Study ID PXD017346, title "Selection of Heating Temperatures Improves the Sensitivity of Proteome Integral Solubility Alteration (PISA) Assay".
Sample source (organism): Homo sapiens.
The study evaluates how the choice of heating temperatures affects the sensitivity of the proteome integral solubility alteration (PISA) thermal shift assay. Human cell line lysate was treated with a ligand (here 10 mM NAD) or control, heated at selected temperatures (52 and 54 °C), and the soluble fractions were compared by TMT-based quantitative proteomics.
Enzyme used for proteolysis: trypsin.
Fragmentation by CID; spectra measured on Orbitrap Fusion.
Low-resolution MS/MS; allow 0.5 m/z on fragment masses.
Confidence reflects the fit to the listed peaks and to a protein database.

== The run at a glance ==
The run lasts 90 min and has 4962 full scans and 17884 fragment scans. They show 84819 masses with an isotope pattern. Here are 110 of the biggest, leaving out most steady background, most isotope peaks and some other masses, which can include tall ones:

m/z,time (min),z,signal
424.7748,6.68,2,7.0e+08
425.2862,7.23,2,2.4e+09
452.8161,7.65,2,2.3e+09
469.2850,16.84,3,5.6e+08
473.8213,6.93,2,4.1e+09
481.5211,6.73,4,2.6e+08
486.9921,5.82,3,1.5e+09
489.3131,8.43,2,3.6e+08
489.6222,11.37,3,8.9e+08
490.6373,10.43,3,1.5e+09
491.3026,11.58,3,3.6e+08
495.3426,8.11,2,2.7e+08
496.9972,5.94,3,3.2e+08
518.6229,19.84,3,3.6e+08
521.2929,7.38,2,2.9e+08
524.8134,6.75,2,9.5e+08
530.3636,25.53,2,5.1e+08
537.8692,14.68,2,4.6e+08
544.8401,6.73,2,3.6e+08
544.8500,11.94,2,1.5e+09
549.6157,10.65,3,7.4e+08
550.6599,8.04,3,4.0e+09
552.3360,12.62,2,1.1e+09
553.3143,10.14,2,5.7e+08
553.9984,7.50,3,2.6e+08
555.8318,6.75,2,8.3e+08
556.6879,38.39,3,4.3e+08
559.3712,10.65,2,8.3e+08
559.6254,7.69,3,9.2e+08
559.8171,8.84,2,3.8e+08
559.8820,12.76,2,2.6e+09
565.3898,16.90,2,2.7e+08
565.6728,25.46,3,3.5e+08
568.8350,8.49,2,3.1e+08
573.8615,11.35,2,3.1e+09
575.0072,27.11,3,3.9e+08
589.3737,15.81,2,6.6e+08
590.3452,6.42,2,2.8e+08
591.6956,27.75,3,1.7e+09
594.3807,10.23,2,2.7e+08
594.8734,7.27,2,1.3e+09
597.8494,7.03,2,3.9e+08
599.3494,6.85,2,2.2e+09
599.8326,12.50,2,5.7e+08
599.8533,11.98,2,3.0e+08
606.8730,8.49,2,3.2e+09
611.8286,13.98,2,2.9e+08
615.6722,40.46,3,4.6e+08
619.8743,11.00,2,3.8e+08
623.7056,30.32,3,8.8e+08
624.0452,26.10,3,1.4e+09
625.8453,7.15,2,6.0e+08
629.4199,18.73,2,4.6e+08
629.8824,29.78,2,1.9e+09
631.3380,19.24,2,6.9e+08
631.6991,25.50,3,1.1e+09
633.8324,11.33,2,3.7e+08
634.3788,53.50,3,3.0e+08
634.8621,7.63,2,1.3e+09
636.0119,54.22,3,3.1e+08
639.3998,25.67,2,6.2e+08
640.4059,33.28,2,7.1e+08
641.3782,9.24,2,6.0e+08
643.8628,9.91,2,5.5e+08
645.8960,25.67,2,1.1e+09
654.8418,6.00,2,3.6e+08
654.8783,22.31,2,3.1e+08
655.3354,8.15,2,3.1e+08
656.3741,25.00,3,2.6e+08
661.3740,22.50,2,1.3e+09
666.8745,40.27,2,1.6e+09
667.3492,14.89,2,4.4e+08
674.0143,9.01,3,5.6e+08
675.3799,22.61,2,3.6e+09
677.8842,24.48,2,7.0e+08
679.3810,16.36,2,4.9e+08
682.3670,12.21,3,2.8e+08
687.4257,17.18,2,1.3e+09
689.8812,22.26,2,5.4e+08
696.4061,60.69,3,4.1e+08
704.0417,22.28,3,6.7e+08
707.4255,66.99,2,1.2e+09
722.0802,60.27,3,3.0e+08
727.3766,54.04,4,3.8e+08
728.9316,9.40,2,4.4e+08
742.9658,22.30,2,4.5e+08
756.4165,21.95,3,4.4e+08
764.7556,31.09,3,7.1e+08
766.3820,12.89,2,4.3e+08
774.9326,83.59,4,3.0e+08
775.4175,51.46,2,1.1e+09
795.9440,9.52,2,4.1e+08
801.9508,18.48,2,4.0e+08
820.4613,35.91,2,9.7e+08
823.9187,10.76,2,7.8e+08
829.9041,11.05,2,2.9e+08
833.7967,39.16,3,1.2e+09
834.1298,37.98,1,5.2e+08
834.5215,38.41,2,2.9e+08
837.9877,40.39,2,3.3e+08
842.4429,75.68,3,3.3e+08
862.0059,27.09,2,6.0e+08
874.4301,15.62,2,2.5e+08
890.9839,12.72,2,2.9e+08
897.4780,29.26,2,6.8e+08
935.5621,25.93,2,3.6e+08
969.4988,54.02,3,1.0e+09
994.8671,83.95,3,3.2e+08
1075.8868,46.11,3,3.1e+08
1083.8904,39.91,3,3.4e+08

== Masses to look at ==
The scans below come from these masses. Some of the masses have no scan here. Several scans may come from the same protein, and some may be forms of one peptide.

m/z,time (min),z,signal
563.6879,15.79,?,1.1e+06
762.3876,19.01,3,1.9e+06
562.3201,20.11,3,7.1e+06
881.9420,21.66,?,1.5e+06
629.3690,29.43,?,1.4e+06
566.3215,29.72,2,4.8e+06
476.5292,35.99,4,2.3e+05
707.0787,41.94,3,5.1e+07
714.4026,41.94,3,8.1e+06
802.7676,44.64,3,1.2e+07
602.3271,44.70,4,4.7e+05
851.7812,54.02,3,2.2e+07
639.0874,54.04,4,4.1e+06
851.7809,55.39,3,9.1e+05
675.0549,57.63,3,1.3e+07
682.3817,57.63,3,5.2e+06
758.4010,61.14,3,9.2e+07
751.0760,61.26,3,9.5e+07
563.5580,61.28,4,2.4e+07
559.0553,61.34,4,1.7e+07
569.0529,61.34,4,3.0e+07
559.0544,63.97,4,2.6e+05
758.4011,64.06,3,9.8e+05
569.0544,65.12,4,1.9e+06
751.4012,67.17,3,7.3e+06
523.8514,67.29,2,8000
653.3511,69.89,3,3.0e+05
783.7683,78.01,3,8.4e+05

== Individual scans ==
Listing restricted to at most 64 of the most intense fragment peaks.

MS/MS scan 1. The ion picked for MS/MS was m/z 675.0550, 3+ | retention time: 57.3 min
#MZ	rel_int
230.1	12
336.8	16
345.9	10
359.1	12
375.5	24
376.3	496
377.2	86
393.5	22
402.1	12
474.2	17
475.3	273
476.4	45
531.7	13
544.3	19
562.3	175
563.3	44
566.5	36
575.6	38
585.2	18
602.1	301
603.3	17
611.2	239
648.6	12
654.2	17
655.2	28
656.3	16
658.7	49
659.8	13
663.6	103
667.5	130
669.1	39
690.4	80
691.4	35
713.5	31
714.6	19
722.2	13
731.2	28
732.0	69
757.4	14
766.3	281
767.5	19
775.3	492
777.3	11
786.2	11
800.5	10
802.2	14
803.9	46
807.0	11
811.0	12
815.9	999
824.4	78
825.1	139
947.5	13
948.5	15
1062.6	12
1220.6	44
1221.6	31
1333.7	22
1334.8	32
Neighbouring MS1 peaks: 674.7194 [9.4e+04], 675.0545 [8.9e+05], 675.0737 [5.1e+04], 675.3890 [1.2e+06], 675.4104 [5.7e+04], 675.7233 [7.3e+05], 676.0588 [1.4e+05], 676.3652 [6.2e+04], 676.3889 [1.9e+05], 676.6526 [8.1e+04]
Fragment annotation:
y1 376.3
y2 475.3
y3 562.3
y4 690.4
b4 713.5
b9 1220.6
b9++ 611.2
b10 1333.7
b10++ 667.5
b12++ 775.3
b8-H2O++ 566.5
b9-H2O++ 602.1
b13-H2O++ 815.9
b12-H2O++ or b12-NH3++ 766.3
precursor-H2O+++ 669.1
y1 isotope 377.2
y2 isotope 476.4
y3 isotope 563.3
y4 isotope 691.4
b9 isotope 1221.6
Sequence: [+229.1629]-ELLQSFDSALQSVK[+229.1629]
Reliability: 99%
Other contenders: none found
Protein: E3 SUMO-protein ligase RanBP2 (RANBP2, P49792)

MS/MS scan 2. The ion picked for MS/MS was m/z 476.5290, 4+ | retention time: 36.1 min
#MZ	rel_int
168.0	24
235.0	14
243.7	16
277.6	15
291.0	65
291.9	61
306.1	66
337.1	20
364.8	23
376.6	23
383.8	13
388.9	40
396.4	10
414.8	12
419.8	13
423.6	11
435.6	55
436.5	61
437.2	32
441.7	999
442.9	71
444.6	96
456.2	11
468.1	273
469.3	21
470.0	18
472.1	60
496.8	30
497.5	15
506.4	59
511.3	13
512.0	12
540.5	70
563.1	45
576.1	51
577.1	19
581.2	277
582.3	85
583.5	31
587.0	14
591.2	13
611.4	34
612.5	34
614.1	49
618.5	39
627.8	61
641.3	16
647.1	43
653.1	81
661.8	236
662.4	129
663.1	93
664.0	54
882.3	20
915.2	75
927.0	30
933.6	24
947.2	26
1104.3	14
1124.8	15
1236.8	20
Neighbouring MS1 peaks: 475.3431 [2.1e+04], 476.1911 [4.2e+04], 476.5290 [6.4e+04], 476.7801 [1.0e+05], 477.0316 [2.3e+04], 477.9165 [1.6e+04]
Fragment annotation:
y5 611.4
y10++ 563.1
y12++ 661.8
b2 468.1
b10++ 647.1
y12-H2O++ 653.1
y8++ or y12+++ 441.7
b3 or b9-H2O++ 581.2
precursor-H2O++++ 472.1
Sequence: [+229.1629]-THLPTIESAIHSVLR
Reliability: 98%
Other contenders: none found
Protein: Isoform 4 of Inhibitor of nuclear factor kappa-B kinase-interacting protein (IKBIP, Q70UQ0-4)

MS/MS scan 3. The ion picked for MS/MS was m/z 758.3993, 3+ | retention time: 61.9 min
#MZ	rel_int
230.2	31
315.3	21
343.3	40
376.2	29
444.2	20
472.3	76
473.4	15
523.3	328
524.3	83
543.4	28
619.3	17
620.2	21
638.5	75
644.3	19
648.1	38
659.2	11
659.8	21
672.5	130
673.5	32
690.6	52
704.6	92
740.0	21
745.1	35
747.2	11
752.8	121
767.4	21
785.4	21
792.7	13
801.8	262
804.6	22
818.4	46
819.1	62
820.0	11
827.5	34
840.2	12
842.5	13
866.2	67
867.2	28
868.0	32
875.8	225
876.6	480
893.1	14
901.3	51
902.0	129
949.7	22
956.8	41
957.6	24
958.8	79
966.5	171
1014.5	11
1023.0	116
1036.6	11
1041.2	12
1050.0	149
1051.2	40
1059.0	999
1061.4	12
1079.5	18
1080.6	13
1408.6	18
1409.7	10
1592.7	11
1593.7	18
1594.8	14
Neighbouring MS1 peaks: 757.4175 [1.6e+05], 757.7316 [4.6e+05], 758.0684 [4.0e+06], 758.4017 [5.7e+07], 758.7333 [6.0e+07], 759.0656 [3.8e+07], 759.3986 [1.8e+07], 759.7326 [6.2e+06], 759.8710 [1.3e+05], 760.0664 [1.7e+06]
Fragment annotation: no ion series assigned
Sequence: no peptide assigned

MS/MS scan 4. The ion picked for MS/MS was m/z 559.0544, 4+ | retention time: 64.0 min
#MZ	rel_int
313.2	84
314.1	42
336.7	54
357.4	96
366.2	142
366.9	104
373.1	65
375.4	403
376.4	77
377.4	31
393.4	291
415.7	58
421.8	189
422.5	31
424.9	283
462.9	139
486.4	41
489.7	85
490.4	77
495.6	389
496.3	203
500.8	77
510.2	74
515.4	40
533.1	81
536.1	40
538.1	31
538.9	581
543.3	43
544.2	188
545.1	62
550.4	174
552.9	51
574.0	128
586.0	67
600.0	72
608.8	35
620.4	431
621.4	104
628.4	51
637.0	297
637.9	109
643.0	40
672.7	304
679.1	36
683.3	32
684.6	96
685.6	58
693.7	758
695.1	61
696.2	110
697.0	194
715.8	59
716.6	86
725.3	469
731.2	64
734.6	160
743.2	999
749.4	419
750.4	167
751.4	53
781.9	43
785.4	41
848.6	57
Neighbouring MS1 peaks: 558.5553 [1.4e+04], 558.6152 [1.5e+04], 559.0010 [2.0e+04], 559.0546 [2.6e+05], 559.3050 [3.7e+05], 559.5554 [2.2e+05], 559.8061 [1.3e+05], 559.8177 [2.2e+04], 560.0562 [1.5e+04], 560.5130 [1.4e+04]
Fragment annotation: no ion series assigned
Sequence: no reliable match

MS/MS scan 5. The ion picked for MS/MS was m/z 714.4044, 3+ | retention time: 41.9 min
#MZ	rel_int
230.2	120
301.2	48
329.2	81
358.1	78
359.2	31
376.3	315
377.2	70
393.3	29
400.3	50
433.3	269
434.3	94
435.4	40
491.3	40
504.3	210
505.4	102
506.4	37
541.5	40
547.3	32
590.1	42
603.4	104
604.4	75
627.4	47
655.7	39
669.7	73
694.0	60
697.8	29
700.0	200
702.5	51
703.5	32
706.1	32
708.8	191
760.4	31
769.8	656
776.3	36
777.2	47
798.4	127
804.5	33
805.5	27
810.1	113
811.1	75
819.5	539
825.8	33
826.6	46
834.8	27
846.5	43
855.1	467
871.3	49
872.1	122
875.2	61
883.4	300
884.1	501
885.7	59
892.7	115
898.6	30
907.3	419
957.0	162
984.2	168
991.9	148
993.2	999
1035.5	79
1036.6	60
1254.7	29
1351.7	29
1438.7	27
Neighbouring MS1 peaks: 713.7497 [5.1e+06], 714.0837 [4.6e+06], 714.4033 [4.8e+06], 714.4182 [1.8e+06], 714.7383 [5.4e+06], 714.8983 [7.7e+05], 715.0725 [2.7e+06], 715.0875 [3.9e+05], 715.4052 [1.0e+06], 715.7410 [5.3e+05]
Fragment annotation: no ion series assigned
Sequence: unidentified

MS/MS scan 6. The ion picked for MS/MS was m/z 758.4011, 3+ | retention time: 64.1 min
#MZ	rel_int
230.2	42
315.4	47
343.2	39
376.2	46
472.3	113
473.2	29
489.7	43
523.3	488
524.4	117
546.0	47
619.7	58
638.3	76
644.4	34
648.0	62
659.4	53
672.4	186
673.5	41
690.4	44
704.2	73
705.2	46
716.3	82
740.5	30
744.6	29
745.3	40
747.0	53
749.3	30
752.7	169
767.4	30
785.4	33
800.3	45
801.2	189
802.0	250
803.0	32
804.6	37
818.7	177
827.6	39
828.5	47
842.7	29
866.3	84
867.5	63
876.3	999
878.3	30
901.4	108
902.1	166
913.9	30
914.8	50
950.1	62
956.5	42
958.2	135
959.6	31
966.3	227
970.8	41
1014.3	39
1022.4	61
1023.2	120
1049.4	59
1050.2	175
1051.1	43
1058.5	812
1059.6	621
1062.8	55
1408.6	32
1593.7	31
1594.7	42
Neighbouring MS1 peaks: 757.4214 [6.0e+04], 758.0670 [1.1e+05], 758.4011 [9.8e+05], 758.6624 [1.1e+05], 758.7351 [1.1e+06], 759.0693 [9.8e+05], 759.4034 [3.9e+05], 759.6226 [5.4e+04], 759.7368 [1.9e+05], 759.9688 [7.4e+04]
Fragment annotation: no ion series assigned
Sequence: no confident match

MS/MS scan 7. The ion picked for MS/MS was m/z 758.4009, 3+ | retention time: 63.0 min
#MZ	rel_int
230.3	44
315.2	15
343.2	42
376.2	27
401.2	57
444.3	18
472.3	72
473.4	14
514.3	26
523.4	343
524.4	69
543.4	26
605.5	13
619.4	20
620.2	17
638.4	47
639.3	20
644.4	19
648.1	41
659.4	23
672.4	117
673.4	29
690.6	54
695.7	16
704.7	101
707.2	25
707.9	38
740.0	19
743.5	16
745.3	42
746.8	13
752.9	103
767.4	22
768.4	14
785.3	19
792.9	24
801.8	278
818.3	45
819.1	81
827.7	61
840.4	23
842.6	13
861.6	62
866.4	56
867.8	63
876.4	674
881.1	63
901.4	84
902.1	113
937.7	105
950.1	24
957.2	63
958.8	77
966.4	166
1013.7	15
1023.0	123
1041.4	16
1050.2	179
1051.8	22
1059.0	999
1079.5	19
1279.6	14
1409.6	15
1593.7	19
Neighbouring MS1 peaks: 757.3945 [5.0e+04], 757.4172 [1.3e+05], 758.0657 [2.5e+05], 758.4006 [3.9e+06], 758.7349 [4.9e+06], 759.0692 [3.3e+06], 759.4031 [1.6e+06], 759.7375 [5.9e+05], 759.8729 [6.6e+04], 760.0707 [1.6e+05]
Fragment annotation:
y1 376.2
y2 523.4
y3 638.4
y7 1059.0
y9++ 659.4
y11++ 745.3
y12++ 801.8
y14++ 901.4
y15++ 966.4
b1 343.2
b2 472.3
b3 543.4
b4 672.4
b13++ 818.3
b14++ 876.4
y15-H2O++ 957.2
b5-H2O 767.4
b2 isotope 473.4
y2 isotope 524.4
y3 isotope 639.3
b4 isotope 673.4
b5-H2O isotope 768.4
Sequence: [+229.1629]-LEAELGNMQGLVEDFK[+229.1629] and a sodium ion in place of a proton (+21.982 Da), position not fixed by the fragments
Reliability: 90%
Other contenders: none found
Protein: Keratin, type II cytoskeletal 8 (KRT8, P05787) (or a close relative)

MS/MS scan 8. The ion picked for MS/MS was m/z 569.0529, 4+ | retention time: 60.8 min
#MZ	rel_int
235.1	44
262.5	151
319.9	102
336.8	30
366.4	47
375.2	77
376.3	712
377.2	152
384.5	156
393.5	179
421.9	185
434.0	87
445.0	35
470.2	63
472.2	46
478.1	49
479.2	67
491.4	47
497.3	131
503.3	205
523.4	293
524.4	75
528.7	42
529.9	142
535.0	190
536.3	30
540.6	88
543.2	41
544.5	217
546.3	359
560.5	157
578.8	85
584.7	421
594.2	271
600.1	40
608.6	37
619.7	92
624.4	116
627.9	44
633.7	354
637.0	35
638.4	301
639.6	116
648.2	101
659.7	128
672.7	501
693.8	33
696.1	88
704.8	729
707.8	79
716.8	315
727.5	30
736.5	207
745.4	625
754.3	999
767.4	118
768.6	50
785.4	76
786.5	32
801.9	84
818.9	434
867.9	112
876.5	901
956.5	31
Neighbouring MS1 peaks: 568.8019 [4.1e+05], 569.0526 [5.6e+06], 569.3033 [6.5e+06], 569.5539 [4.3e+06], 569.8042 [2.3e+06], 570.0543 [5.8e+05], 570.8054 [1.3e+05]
Same neutral mass as scan 7, at another charge, but 2 min earlier. The peaks in common include scan 7's b2, b3, y1, y2, y3, y9++ and y12++.
Fragment annotation:
y1 376.3
y2 523.4
y2++ 262.5
y3 638.4
y3++ 319.9
y7++ 529.9
y8++ 594.2
y9++ 659.7
y10++ 716.8
y12++ 801.9
b2 472.2
b3 543.2
b5 785.4
b6++ 421.9
b7 956.5
b8++ 544.5
b9++ 608.6
b10++ 637.0
b5-H2O 767.4
b10-H2O++ 627.9
y1 isotope 377.2
y2 isotope 524.4
b5 isotope 786.5
Sequence: [+229.1629]-LEAELGNMQGLVEDFK[+229.1629] + a sodium ion in place of a proton (+21.982 Da) (site open)
Reliability: 90%
Other contenders: none found
Protein: Keratin, type II cytoskeletal 8 (KRT8, P05787) (or a close relative)

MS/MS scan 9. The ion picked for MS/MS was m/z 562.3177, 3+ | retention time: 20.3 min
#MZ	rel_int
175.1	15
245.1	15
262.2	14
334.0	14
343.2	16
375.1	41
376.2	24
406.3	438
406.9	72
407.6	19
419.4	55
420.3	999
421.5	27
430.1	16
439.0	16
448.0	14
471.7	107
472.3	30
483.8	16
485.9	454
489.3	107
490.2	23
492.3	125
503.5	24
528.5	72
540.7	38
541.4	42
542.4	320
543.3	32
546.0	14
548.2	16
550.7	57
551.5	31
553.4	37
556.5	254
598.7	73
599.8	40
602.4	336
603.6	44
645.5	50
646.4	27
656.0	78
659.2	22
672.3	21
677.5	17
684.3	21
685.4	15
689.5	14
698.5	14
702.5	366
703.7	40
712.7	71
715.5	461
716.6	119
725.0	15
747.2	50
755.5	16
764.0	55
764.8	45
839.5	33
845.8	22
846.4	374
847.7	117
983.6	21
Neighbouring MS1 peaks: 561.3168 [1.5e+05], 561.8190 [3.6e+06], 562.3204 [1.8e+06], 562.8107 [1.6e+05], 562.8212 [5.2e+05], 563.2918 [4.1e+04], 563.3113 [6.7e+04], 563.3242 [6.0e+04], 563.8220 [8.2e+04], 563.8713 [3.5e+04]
Fragment annotation:
y4 489.3
y5 602.4
y6 715.5
y7 846.4
y8 983.6
y8++ 492.3
b4 645.5
b5 702.5
b6 839.5
b6++ 420.3
b7++ 485.9
b8++ 542.4
b10++ 656.0
b11++ 712.7
y4-NH3 472.3
b3-NH3 541.4
precursor-H2O+++ 556.5
y4 isotope 490.2
y5 isotope 603.6
b4 isotope 646.4
y6 isotope 716.6
Sequence: [+229.1629]-LSQSGHMLLNLSR
Reliability: 99%
Other contenders: none found
Protein: E3 SUMO-protein ligase RanBP2 (RANBP2, P49792) (or a close relative)

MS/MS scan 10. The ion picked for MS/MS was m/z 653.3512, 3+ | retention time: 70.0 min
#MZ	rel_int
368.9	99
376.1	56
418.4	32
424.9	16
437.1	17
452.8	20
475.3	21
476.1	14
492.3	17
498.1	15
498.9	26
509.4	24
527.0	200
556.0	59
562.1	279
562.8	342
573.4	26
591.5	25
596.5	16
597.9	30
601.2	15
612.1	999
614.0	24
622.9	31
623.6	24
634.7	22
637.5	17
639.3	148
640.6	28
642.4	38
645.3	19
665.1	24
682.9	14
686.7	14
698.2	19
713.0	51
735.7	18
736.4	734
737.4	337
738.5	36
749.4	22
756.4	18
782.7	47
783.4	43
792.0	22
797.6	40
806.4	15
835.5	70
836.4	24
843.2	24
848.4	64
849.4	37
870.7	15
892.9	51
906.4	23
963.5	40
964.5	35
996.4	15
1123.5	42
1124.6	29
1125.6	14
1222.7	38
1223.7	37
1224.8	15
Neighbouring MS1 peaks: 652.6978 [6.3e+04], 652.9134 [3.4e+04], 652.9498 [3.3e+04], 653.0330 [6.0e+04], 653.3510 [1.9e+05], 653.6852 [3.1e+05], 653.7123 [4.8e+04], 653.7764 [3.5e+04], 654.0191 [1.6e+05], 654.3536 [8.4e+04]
Fragment annotation:
y5 639.3
y6 736.4
y6++ 368.9
y7 835.5
y7++ 418.4
y8 906.4
y9 963.5
y10++ 556.0
b4 749.4
b5 848.4
b7++ 527.0
b8 1123.5
b8++ 562.1
b9 1222.7
b9++ 612.1
y4-NH3 475.3
y6 isotope 737.4
y7 isotope 836.4
b5 isotope 849.4
b8 isotope 1124.6
b9 isotope 1223.7
Sequence: [+229.1629]-QEFDVFGAVPFFAVR
Reliability: 99%
Other contenders: none found
Protein: BMP-2-inducible protein kinase (BMP2K, Q9NSY1)

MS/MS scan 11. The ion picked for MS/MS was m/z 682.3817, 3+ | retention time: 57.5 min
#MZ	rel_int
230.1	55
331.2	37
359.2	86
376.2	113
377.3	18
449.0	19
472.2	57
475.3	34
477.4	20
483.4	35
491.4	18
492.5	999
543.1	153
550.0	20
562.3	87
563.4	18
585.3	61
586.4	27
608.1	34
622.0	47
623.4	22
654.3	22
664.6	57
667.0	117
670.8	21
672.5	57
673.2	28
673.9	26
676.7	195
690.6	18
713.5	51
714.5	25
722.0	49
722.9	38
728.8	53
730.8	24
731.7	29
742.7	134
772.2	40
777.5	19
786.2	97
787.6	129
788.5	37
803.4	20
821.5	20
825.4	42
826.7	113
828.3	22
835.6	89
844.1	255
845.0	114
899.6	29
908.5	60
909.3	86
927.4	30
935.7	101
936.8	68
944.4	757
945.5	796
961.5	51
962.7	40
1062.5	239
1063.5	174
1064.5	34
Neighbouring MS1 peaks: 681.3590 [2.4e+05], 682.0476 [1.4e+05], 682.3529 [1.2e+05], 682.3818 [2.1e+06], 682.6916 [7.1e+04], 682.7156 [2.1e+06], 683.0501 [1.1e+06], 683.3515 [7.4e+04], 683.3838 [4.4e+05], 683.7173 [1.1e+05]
Fragment annotation: no ion series assigned
Sequence: not identified

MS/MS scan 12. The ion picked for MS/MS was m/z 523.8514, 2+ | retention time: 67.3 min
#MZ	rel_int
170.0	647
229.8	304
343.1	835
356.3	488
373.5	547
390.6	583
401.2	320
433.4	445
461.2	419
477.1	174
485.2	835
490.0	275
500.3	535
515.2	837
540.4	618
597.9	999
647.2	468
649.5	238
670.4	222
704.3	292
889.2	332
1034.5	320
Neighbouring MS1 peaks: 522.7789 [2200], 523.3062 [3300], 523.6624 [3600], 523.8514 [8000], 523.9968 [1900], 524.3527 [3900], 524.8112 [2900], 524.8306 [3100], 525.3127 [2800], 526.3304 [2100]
Fragment annotation: no ion series assigned
Sequence: unassigned

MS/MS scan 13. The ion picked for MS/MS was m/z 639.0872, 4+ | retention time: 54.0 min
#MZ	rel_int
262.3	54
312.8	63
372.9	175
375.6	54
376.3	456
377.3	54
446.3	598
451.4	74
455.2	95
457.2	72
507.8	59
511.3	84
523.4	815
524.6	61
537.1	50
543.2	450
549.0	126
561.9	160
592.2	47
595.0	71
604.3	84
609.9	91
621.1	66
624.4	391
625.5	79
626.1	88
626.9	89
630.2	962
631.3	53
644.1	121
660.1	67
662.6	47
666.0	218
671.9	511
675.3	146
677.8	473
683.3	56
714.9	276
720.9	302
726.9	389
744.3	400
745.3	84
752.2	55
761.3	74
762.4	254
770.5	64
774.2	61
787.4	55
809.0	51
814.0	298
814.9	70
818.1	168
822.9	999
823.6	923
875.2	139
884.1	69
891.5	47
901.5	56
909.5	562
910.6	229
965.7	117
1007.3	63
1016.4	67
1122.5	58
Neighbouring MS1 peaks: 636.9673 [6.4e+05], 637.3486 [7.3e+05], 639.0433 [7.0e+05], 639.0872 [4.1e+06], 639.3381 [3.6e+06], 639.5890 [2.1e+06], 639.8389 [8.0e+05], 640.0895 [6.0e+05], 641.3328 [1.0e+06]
Fragment annotation:
y1 376.3
y2 523.4
y2++ 262.3
y3 624.4
y3++ 312.8
y4 787.4
y5 901.5
y5++ 451.4
y6++ 507.8
y8++ 595.0
y12++ 822.9
b2 457.2
b3 604.3
b4 675.3
b5 762.4
b6 909.5
b10++ 683.3
b11++ 726.9
b14++ 884.1
b15++ 965.7
y10-H2O++ 714.9
y12-H2O++ 814.0
b5-H2O 744.3
b6-H2O 891.5
b9-H2O++ 609.9
b13-H2O++ 818.1
b14-H2O++ 875.2
y1 isotope 377.3
y3 isotope 625.5
b5-H2O isotope 745.3
b6 isotope 910.6
Sequence: [+229.1629]-NLFASFPTEESSINYTFK[+229.1629]
Reliability: 99%
Other contenders: none found
Protein: E3 SUMO-protein ligase RanBP2 (RANBP2, P49792)

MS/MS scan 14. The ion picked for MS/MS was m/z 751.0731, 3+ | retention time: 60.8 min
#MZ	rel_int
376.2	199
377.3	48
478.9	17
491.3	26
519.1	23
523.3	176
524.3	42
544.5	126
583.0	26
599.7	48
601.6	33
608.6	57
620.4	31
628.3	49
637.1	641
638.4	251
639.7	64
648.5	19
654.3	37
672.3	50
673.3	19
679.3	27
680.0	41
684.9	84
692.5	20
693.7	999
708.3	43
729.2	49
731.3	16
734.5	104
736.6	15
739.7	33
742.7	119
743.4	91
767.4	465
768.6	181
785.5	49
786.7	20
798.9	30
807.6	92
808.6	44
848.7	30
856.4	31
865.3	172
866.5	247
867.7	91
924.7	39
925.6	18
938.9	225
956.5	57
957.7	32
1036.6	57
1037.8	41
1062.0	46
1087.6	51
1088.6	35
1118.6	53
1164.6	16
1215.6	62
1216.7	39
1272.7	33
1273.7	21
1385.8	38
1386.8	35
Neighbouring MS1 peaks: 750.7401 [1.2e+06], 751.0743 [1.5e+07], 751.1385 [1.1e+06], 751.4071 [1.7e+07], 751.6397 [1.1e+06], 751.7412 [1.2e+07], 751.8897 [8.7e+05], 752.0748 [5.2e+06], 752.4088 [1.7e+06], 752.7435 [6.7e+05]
Compared with scan 7, this peptide measures about 21.98 Da lighter. The peaks in common include scan 7's b4, y1, y2 and y3. Shifted by that mass, divided by the ion's charge: scan 7's b13++ to 807.6, b14++ to 865.3, y7 to 1036.6.
Fragment annotation:
y1 376.2
y2 523.3
y3 638.4
y4 767.4
y5 866.5
y7 1036.6
y8 1164.6
y8++ 583.0
b4 672.3
b5 785.5
b7 956.5
b8 1087.6
b8++ 544.5
b9 1215.6
b10 1272.7
b10++ 637.1
b11 1385.8
b11++ 693.7
b12++ 742.7
b13++ 807.6
b14++ 865.3
b15++ 938.9
y3-H2O 620.4
b4-H2O 654.3
y1 isotope 377.3
y2 isotope 524.3
b4 isotope 673.3
y4 isotope 768.6
b5 isotope 786.7
y5 isotope 867.7
b7 isotope 957.7
y7 isotope 1037.8
b8 isotope 1088.6
b9 isotope 1216.7
b10 isotope 1273.7
b11 isotope 1386.8
Sequence: [+229.1629]-LEAELGNMQGLVEDFK[+229.1629]
Reliability: 99%
Other contenders: none found
Protein: Keratin, type II cytoskeletal 8 (KRT8, P05787) (or a close relative)

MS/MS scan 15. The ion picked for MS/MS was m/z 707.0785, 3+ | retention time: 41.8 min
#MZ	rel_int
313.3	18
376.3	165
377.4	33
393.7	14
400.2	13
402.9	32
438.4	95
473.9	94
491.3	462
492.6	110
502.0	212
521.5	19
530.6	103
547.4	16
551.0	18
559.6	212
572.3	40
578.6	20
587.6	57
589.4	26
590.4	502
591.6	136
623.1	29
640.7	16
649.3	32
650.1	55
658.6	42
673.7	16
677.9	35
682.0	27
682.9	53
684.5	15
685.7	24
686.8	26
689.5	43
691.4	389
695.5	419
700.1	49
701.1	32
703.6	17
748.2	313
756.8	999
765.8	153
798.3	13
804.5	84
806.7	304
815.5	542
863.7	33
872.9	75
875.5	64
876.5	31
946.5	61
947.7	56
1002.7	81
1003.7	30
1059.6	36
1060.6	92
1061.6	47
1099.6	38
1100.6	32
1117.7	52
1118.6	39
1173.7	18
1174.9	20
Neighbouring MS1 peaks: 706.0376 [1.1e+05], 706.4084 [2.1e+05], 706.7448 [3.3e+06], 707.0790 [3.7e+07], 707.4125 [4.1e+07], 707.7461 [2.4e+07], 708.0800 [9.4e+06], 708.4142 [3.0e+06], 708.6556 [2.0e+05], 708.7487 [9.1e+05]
Fragment annotation:
y1 376.3
y2 491.3
y3 590.4
y7 1002.7
y7++ 502.0
y8 1059.6
y9 1173.7
y9++ 587.6
y10++ 623.1
b3 547.4
b5 691.4
b7 875.5
b7++ 438.4
b8 946.5
b8++ 473.9
b9 1060.6
b10 1117.7
b10++ 559.6
b14++ 765.8
b15++ 815.5
y3-H2O 572.3
b10-H2O 1099.6
b13-H2O++ 700.1
y8++ or b9++ 530.6
y5 or b6 804.5
y1 isotope 377.4
b7 isotope 876.5
y7 isotope 1003.7
b9 isotope 1061.6
b10 isotope 1118.6
Sequence: [+229.1629]-VAFGSLAANGPTTLVDK[+229.1629]
Reliability: 99%
Other contenders: none found
Protein: Nuclear pore complex protein Nup50 (NUP50, Q9UKX7)

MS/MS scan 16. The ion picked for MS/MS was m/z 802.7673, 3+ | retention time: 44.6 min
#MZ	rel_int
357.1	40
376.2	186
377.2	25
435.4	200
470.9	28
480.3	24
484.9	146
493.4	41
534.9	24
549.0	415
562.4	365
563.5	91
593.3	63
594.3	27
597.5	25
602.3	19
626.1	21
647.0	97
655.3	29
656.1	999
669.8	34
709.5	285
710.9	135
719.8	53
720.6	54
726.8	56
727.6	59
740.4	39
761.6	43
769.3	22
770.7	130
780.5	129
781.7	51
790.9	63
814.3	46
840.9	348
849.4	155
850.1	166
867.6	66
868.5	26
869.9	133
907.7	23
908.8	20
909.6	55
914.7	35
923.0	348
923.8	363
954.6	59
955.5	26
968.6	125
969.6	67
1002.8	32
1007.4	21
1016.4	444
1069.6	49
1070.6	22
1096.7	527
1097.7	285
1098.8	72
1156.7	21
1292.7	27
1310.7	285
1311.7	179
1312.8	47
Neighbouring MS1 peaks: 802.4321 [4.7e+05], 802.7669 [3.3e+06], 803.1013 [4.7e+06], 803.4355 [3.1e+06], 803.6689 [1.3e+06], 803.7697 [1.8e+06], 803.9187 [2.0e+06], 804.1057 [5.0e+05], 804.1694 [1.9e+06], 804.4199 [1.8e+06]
Fragment annotation:
y1 376.2
y2 562.4
y3 709.5
y4 780.5
y5 867.6
y6 954.6
y7 1069.6
y8 1156.7
y10 1310.7
y10++ 656.1
y11++ 719.8
y12++ 769.3
y14++ 907.7
b2 480.3
b3 593.3
b4 740.4
b5++ 435.4
b6 968.6
b6++ 484.9
b7 1096.7
b7++ 549.0
b8++ 597.5
b9++ 626.1
b11++ 726.8
b12++ 770.7
b14++ 849.4
b15++ 923.0
b16++ 1016.4
y10-H2O 1292.7
y10-H2O++ 647.0
y11-H2O++ 710.9
b14-NH3++ or b14-H2O++ 840.9
y1 isotope 377.2
y2 isotope 563.5
b3 isotope 594.3
y5 isotope 868.5
y6 isotope 955.5
b6 isotope 969.6
y7 isotope 1070.6
b7 isotope 1097.7
y10 isotope 1311.7
Sequence: [+229.1629]-HLLFEVQPGSDSSAFWK[+229.1629]
Reliability: 99%
Other contenders: none found
Protein: RING finger protein 141 (RNF141, Q8WVD5)

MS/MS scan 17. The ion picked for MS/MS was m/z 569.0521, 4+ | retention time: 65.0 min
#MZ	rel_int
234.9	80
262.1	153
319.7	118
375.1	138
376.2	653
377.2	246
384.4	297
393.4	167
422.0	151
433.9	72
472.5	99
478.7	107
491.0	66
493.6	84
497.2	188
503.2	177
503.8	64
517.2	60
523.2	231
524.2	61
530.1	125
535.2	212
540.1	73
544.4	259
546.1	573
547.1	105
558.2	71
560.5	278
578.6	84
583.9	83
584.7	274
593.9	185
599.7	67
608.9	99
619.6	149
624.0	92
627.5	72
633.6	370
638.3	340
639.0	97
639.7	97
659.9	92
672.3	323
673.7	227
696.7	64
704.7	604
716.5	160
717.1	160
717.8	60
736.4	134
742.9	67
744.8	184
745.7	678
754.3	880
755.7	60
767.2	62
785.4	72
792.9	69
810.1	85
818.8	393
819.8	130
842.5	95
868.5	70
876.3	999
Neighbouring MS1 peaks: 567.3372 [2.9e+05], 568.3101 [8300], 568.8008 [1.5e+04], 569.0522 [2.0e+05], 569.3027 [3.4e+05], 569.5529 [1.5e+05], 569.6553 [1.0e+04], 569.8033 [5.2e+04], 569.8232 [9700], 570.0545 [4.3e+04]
Fragment annotation: no ion series assigned
Sequence: not identified

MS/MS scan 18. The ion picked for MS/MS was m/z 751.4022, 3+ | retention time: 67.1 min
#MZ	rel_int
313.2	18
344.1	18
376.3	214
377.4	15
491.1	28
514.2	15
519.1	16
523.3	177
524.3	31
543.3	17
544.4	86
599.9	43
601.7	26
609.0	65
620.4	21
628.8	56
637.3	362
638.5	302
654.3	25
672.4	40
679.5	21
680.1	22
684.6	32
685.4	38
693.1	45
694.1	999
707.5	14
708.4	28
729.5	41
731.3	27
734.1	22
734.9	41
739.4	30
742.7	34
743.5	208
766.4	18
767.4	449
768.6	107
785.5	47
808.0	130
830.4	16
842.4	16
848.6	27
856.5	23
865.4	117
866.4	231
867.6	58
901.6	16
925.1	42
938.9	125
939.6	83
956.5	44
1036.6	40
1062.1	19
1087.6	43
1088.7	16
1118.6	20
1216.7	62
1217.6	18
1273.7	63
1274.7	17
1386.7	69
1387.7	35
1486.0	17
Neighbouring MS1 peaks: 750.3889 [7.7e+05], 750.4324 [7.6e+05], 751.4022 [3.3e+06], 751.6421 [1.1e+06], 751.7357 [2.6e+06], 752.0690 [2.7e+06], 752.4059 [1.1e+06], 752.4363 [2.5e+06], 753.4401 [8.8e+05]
Compared with scan 14, this peptide measures about 0.99 Da heavier. Shared peaks include scan 14's b13++, b14++, b15++, y1, y2, y4, y5 and y7.
Fragment annotation:
y1 376.3
y2 523.3
y4 767.4
y5 866.4
y7 1036.6
b3 543.3
b4 672.4
b5 785.5
b7 956.5
b8 1087.6
b8++ 544.4
b9 1216.7
b9++ 609.0
b10 1273.7
b10++ 637.3
b11 1386.7
b11++ 694.1
b12++ 743.5
b13++ 808.0
b14++ 865.4
b15++ 938.9
y3-H2O 620.4
b4-H2O 654.3
b9-H2O++ 599.9
b14-H2O++ 856.5
y1 isotope 377.4
y2 isotope 524.3
y4 isotope 768.6
y5 isotope 867.6
b8 isotope 1088.7
b9 isotope 1217.6
b10 isotope 1274.7
b11 isotope 1387.7
Sequence: [+229.1629]-LEAELGNMQ[+0.9840]GLVEDFK[+229.1629]
Reliability: 90%
Other contenders: [+229.1629]-LEAELGN[+0.9840]MQGLVEDFK[+229.1629] [5%]
Protein: Keratin, type II cytoskeletal 8 (KRT8, P05787) (or a close relative)

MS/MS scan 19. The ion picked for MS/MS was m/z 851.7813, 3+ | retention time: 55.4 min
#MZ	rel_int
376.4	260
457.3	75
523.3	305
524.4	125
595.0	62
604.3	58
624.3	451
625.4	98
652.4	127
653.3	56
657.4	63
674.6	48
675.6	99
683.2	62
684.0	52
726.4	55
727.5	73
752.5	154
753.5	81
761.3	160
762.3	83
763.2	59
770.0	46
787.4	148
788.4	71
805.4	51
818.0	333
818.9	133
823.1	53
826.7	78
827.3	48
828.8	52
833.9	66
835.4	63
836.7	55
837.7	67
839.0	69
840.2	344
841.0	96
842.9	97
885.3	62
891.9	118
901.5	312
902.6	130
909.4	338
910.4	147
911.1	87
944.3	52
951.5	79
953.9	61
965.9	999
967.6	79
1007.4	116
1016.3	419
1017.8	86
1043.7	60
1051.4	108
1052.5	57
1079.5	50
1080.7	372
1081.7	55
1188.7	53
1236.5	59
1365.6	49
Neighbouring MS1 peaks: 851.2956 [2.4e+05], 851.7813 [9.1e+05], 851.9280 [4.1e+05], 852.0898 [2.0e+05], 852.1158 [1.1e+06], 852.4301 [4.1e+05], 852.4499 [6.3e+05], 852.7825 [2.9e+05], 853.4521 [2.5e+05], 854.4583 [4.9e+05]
The same neutral mass as scan 13, at another charge. The peaks in common include scan 13's b6, b15++, y1, y2, y3, y4, y5 and y12++.
Fragment annotation:
y1 376.4
y2 523.3
y3 624.3
y4 787.4
y5 901.5
y8 1188.7
y12++ 823.1
b2 457.3
b3 604.3
b6 909.4
b9 1236.5
b10 1365.6
b15++ 965.9
b16++ 1016.3
b4-H2O 657.4
b12-H2O++ 761.3
b13-H2O++ 818.0
b17-H2O++ 1080.7
y2 isotope 524.4
y3 isotope 625.4
y4 isotope 788.4
y5 isotope 902.6
b6 isotope 910.4
Sequence: [+229.1629]-NLFASFPTEESSINYTFK[+229.1629]
Reliability: 99%
Other contenders: none found
Protein: E3 SUMO-protein ligase RanBP2 (RANBP2, P49792)

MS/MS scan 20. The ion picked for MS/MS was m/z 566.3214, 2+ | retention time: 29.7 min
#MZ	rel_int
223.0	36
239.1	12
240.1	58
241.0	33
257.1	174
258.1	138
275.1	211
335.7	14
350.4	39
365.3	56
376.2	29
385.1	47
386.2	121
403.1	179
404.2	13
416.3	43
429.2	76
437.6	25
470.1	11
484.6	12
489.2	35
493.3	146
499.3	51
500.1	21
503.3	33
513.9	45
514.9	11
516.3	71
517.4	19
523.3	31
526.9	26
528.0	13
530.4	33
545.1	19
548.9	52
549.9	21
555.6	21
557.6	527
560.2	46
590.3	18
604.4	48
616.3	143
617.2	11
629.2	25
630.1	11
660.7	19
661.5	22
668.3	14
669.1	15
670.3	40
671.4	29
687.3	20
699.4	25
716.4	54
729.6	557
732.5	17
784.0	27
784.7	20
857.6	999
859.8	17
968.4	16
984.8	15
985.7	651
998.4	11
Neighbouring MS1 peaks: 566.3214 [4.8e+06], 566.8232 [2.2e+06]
Fragment annotation:
y2 275.1
y3 403.1
y4 516.3
y6 716.4
b1 416.3
b2 503.3
b3 616.3
b4 729.6
b5 857.6
b6 985.7
y2-H2O 257.1
y3-NH3 386.2
y4-NH3 499.3
y6-NH3 699.4
precursor-H2O++ 557.6
y3 isotope 404.2
y4-NH3 isotope 500.1
y4 isotope 517.4
b3 isotope 617.2
Sequence: [+229.1629]-WSLLQQQ
Reliability: 99%
Other contenders: none found
Protein: Keratin, type II cytoskeletal 8 (KRT8, P05787) (or a close relative)

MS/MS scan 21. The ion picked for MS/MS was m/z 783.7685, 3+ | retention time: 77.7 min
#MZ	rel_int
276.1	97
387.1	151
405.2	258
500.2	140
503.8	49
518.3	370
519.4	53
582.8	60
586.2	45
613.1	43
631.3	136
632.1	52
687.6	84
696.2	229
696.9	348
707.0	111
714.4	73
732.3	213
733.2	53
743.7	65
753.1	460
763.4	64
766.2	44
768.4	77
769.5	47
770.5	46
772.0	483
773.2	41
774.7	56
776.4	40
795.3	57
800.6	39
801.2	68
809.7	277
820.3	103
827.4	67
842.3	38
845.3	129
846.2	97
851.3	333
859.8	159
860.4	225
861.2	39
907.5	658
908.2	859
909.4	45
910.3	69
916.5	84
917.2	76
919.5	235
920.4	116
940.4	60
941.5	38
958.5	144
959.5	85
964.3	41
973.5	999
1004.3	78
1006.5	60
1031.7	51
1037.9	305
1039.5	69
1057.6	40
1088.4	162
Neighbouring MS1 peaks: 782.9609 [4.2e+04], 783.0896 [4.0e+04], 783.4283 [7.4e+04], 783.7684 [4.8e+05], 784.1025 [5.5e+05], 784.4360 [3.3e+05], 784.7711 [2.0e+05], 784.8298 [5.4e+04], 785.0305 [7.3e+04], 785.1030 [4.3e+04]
Fragment annotation:
y2 276.1
y3 405.2
y4 518.3
y5 631.3
y6 732.3
y7 845.3
y8 958.5
y9 1057.6
b5 820.3
b6 919.5
b7 1006.5
b9++ 582.8
b11++ 696.2
b12++ 753.1
b13++ 809.7
b14++ 860.4
b15++ 916.5
b16++ 973.5
b17++ 1037.9
b18++ 1088.4
y3-H2O 387.1
y4-H2O 500.2
y7-H2O 827.4
y8-H2O 940.4
b15-H2O++ 907.5
y13-H2O++ or b4 707.0
y5 isotope 632.1
y6 isotope 733.2
b6 isotope 920.4
y8 isotope 959.5
Sequence: [+229.1629]-TESC[+57.0215]LVSGTQVLLTLLETR
Reliability: 99%
Other contenders: none found
Protein: Serine/threonine-protein phosphatase 6 regulatory subunit 2 (PPP6R2, O75170)

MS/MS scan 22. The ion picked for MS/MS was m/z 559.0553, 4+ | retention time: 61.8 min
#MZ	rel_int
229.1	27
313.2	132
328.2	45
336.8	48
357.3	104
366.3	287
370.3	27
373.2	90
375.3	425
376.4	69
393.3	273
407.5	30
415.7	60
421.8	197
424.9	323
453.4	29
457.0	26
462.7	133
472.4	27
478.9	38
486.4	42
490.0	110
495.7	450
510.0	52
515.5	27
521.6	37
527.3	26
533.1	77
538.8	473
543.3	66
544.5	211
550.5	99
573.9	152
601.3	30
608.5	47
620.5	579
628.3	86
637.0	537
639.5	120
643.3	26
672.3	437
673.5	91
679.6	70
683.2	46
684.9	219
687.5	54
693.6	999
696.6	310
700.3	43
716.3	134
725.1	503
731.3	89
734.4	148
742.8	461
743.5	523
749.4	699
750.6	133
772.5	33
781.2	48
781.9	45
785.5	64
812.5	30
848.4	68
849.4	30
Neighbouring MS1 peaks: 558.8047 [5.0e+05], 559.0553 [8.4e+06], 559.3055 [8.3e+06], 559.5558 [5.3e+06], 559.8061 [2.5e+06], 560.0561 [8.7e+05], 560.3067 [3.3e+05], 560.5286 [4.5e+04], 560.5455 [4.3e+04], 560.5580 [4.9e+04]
Against scan 14, this peptide measures about 18.01 Da lighter. Shared peaks include scan 14's b4, b5, b8++, b10++, b11++ and b12++. Moved by the same mass, divided by the ion's charge: that scan's y3 to 620.5, y4 to 749.4, y5 to 848.4, y8++ to 573.9.
Fragment annotation:
y3 620.5
y4 749.4
y4++ 375.3
y5 848.4
y5++ 424.9
y8++ 573.9
y9++ 639.5
y10++ 696.6
y11++ 725.1
b2 472.4
b3 543.3
b4 672.3
b5 785.5
b5++ 393.3
b6++ 421.8
b8++ 544.5
b9++ 608.5
b10++ 637.0
b11++ 693.6
b12++ 742.8
y4-H2O 731.3
b4 isotope 673.5
y5 isotope 849.4
Sequence: [+229.1629]-LEAELGNMQGLVED[-18.0106]FK[+229.1629]
Reliability: 85%
Other contenders: other [15%]
Protein: Keratin, type II cytoskeletal 8 (KRT8, P05787) (or a close relative)

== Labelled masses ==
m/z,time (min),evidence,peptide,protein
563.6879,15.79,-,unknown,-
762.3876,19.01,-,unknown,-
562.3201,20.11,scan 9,[+229.1629]-LSQSGHMLLNLSR,RANBP2 (or a close relative)
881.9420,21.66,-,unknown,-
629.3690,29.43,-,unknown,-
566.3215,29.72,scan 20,[+229.1629]-WSLLQQQ,KRT8 (or a close relative)
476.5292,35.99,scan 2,[+229.1629]-THLPTIESAIHSVLR,IKBIP
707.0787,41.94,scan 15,[+229.1629]-VAFGSLAANGPTTLVDK[+229.1629],NUP50
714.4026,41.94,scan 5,unknown,-
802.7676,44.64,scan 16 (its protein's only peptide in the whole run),[+229.1629]-HLLFEVQPGSDSSAFWK[+229.1629],RNF141 (rests on one peptide)
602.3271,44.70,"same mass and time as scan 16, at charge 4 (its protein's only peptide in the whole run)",[+229.1629]-HLLFEVQPGSDSSAFWK[+229.1629],RNF141 (rests on one peptide)
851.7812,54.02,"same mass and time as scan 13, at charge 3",[+229.1629]-NLFASFPTEESSINYTFK[+229.1629],RANBP2
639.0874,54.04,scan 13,[+229.1629]-NLFASFPTEESSINYTFK[+229.1629],RANBP2
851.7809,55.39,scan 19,[+229.1629]-NLFASFPTEESSINYTFK[+229.1629],RANBP2
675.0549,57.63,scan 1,[+229.1629]-ELLQSFDSALQSVK[+229.1629],RANBP2
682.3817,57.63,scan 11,unknown,-
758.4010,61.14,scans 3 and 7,"[+229.1629]-LEAELGNMQGLVEDFK[+229.1629], carrying a sodium ion in place of a proton (+21.982 Da) at an undetermined site",KRT8 (or a close relative)
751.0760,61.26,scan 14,[+229.1629]-LEAELGNMQGLVEDFK[+229.1629],KRT8 (or a close relative)
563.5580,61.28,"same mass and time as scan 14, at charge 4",[+229.1629]-LEAELGNMQGLVEDFK[+229.1629],KRT8 (or a close relative)
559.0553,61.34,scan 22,[+229.1629]-LEAELGNMQGLVED[-18.0106]FK[+229.1629],KRT8 (or a close relative)
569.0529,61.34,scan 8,"[+229.1629]-LEAELGNMQGLVEDFK[+229.1629] and a sodium ion in place of a proton (+21.982 Da), position not fixed by the fragments",KRT8 (or a close relative)
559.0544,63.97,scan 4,unknown,-
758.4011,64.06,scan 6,unknown,-
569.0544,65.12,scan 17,unknown,-
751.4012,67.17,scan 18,[+229.1629]-LEAELGNMQ[+0.9840]GLVEDFK[+229.1629] (site uncertain),KRT8 (or a close relative)
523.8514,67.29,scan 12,unknown,-
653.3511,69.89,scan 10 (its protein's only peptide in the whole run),[+229.1629]-QEFDVFGAVPFFAVR,BMP2K (rests on one peptide)
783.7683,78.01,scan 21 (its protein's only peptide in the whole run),[+229.1629]-TESC[+57.0215]LVSGTQVLLTLLETR,PPP6R2 (rests on one peptide)

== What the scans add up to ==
- Scans 1, 9, 13 and 19: 3 peptides of E3 SUMO-protein ligase RanBP2 (RANBP2, P49792). These scans cover residues 257-270, 351-363 and 2595-2612 of its 3224 residues. 1 of the peptides could also come from a close relative.
- Scans 7, 8, 14, 18, 20 and 22: 2 peptides of Keratin, type II cytoskeletal 8 (KRT8, P05787). These scans cover residues 123-129 and 161-176 of its 483 residues.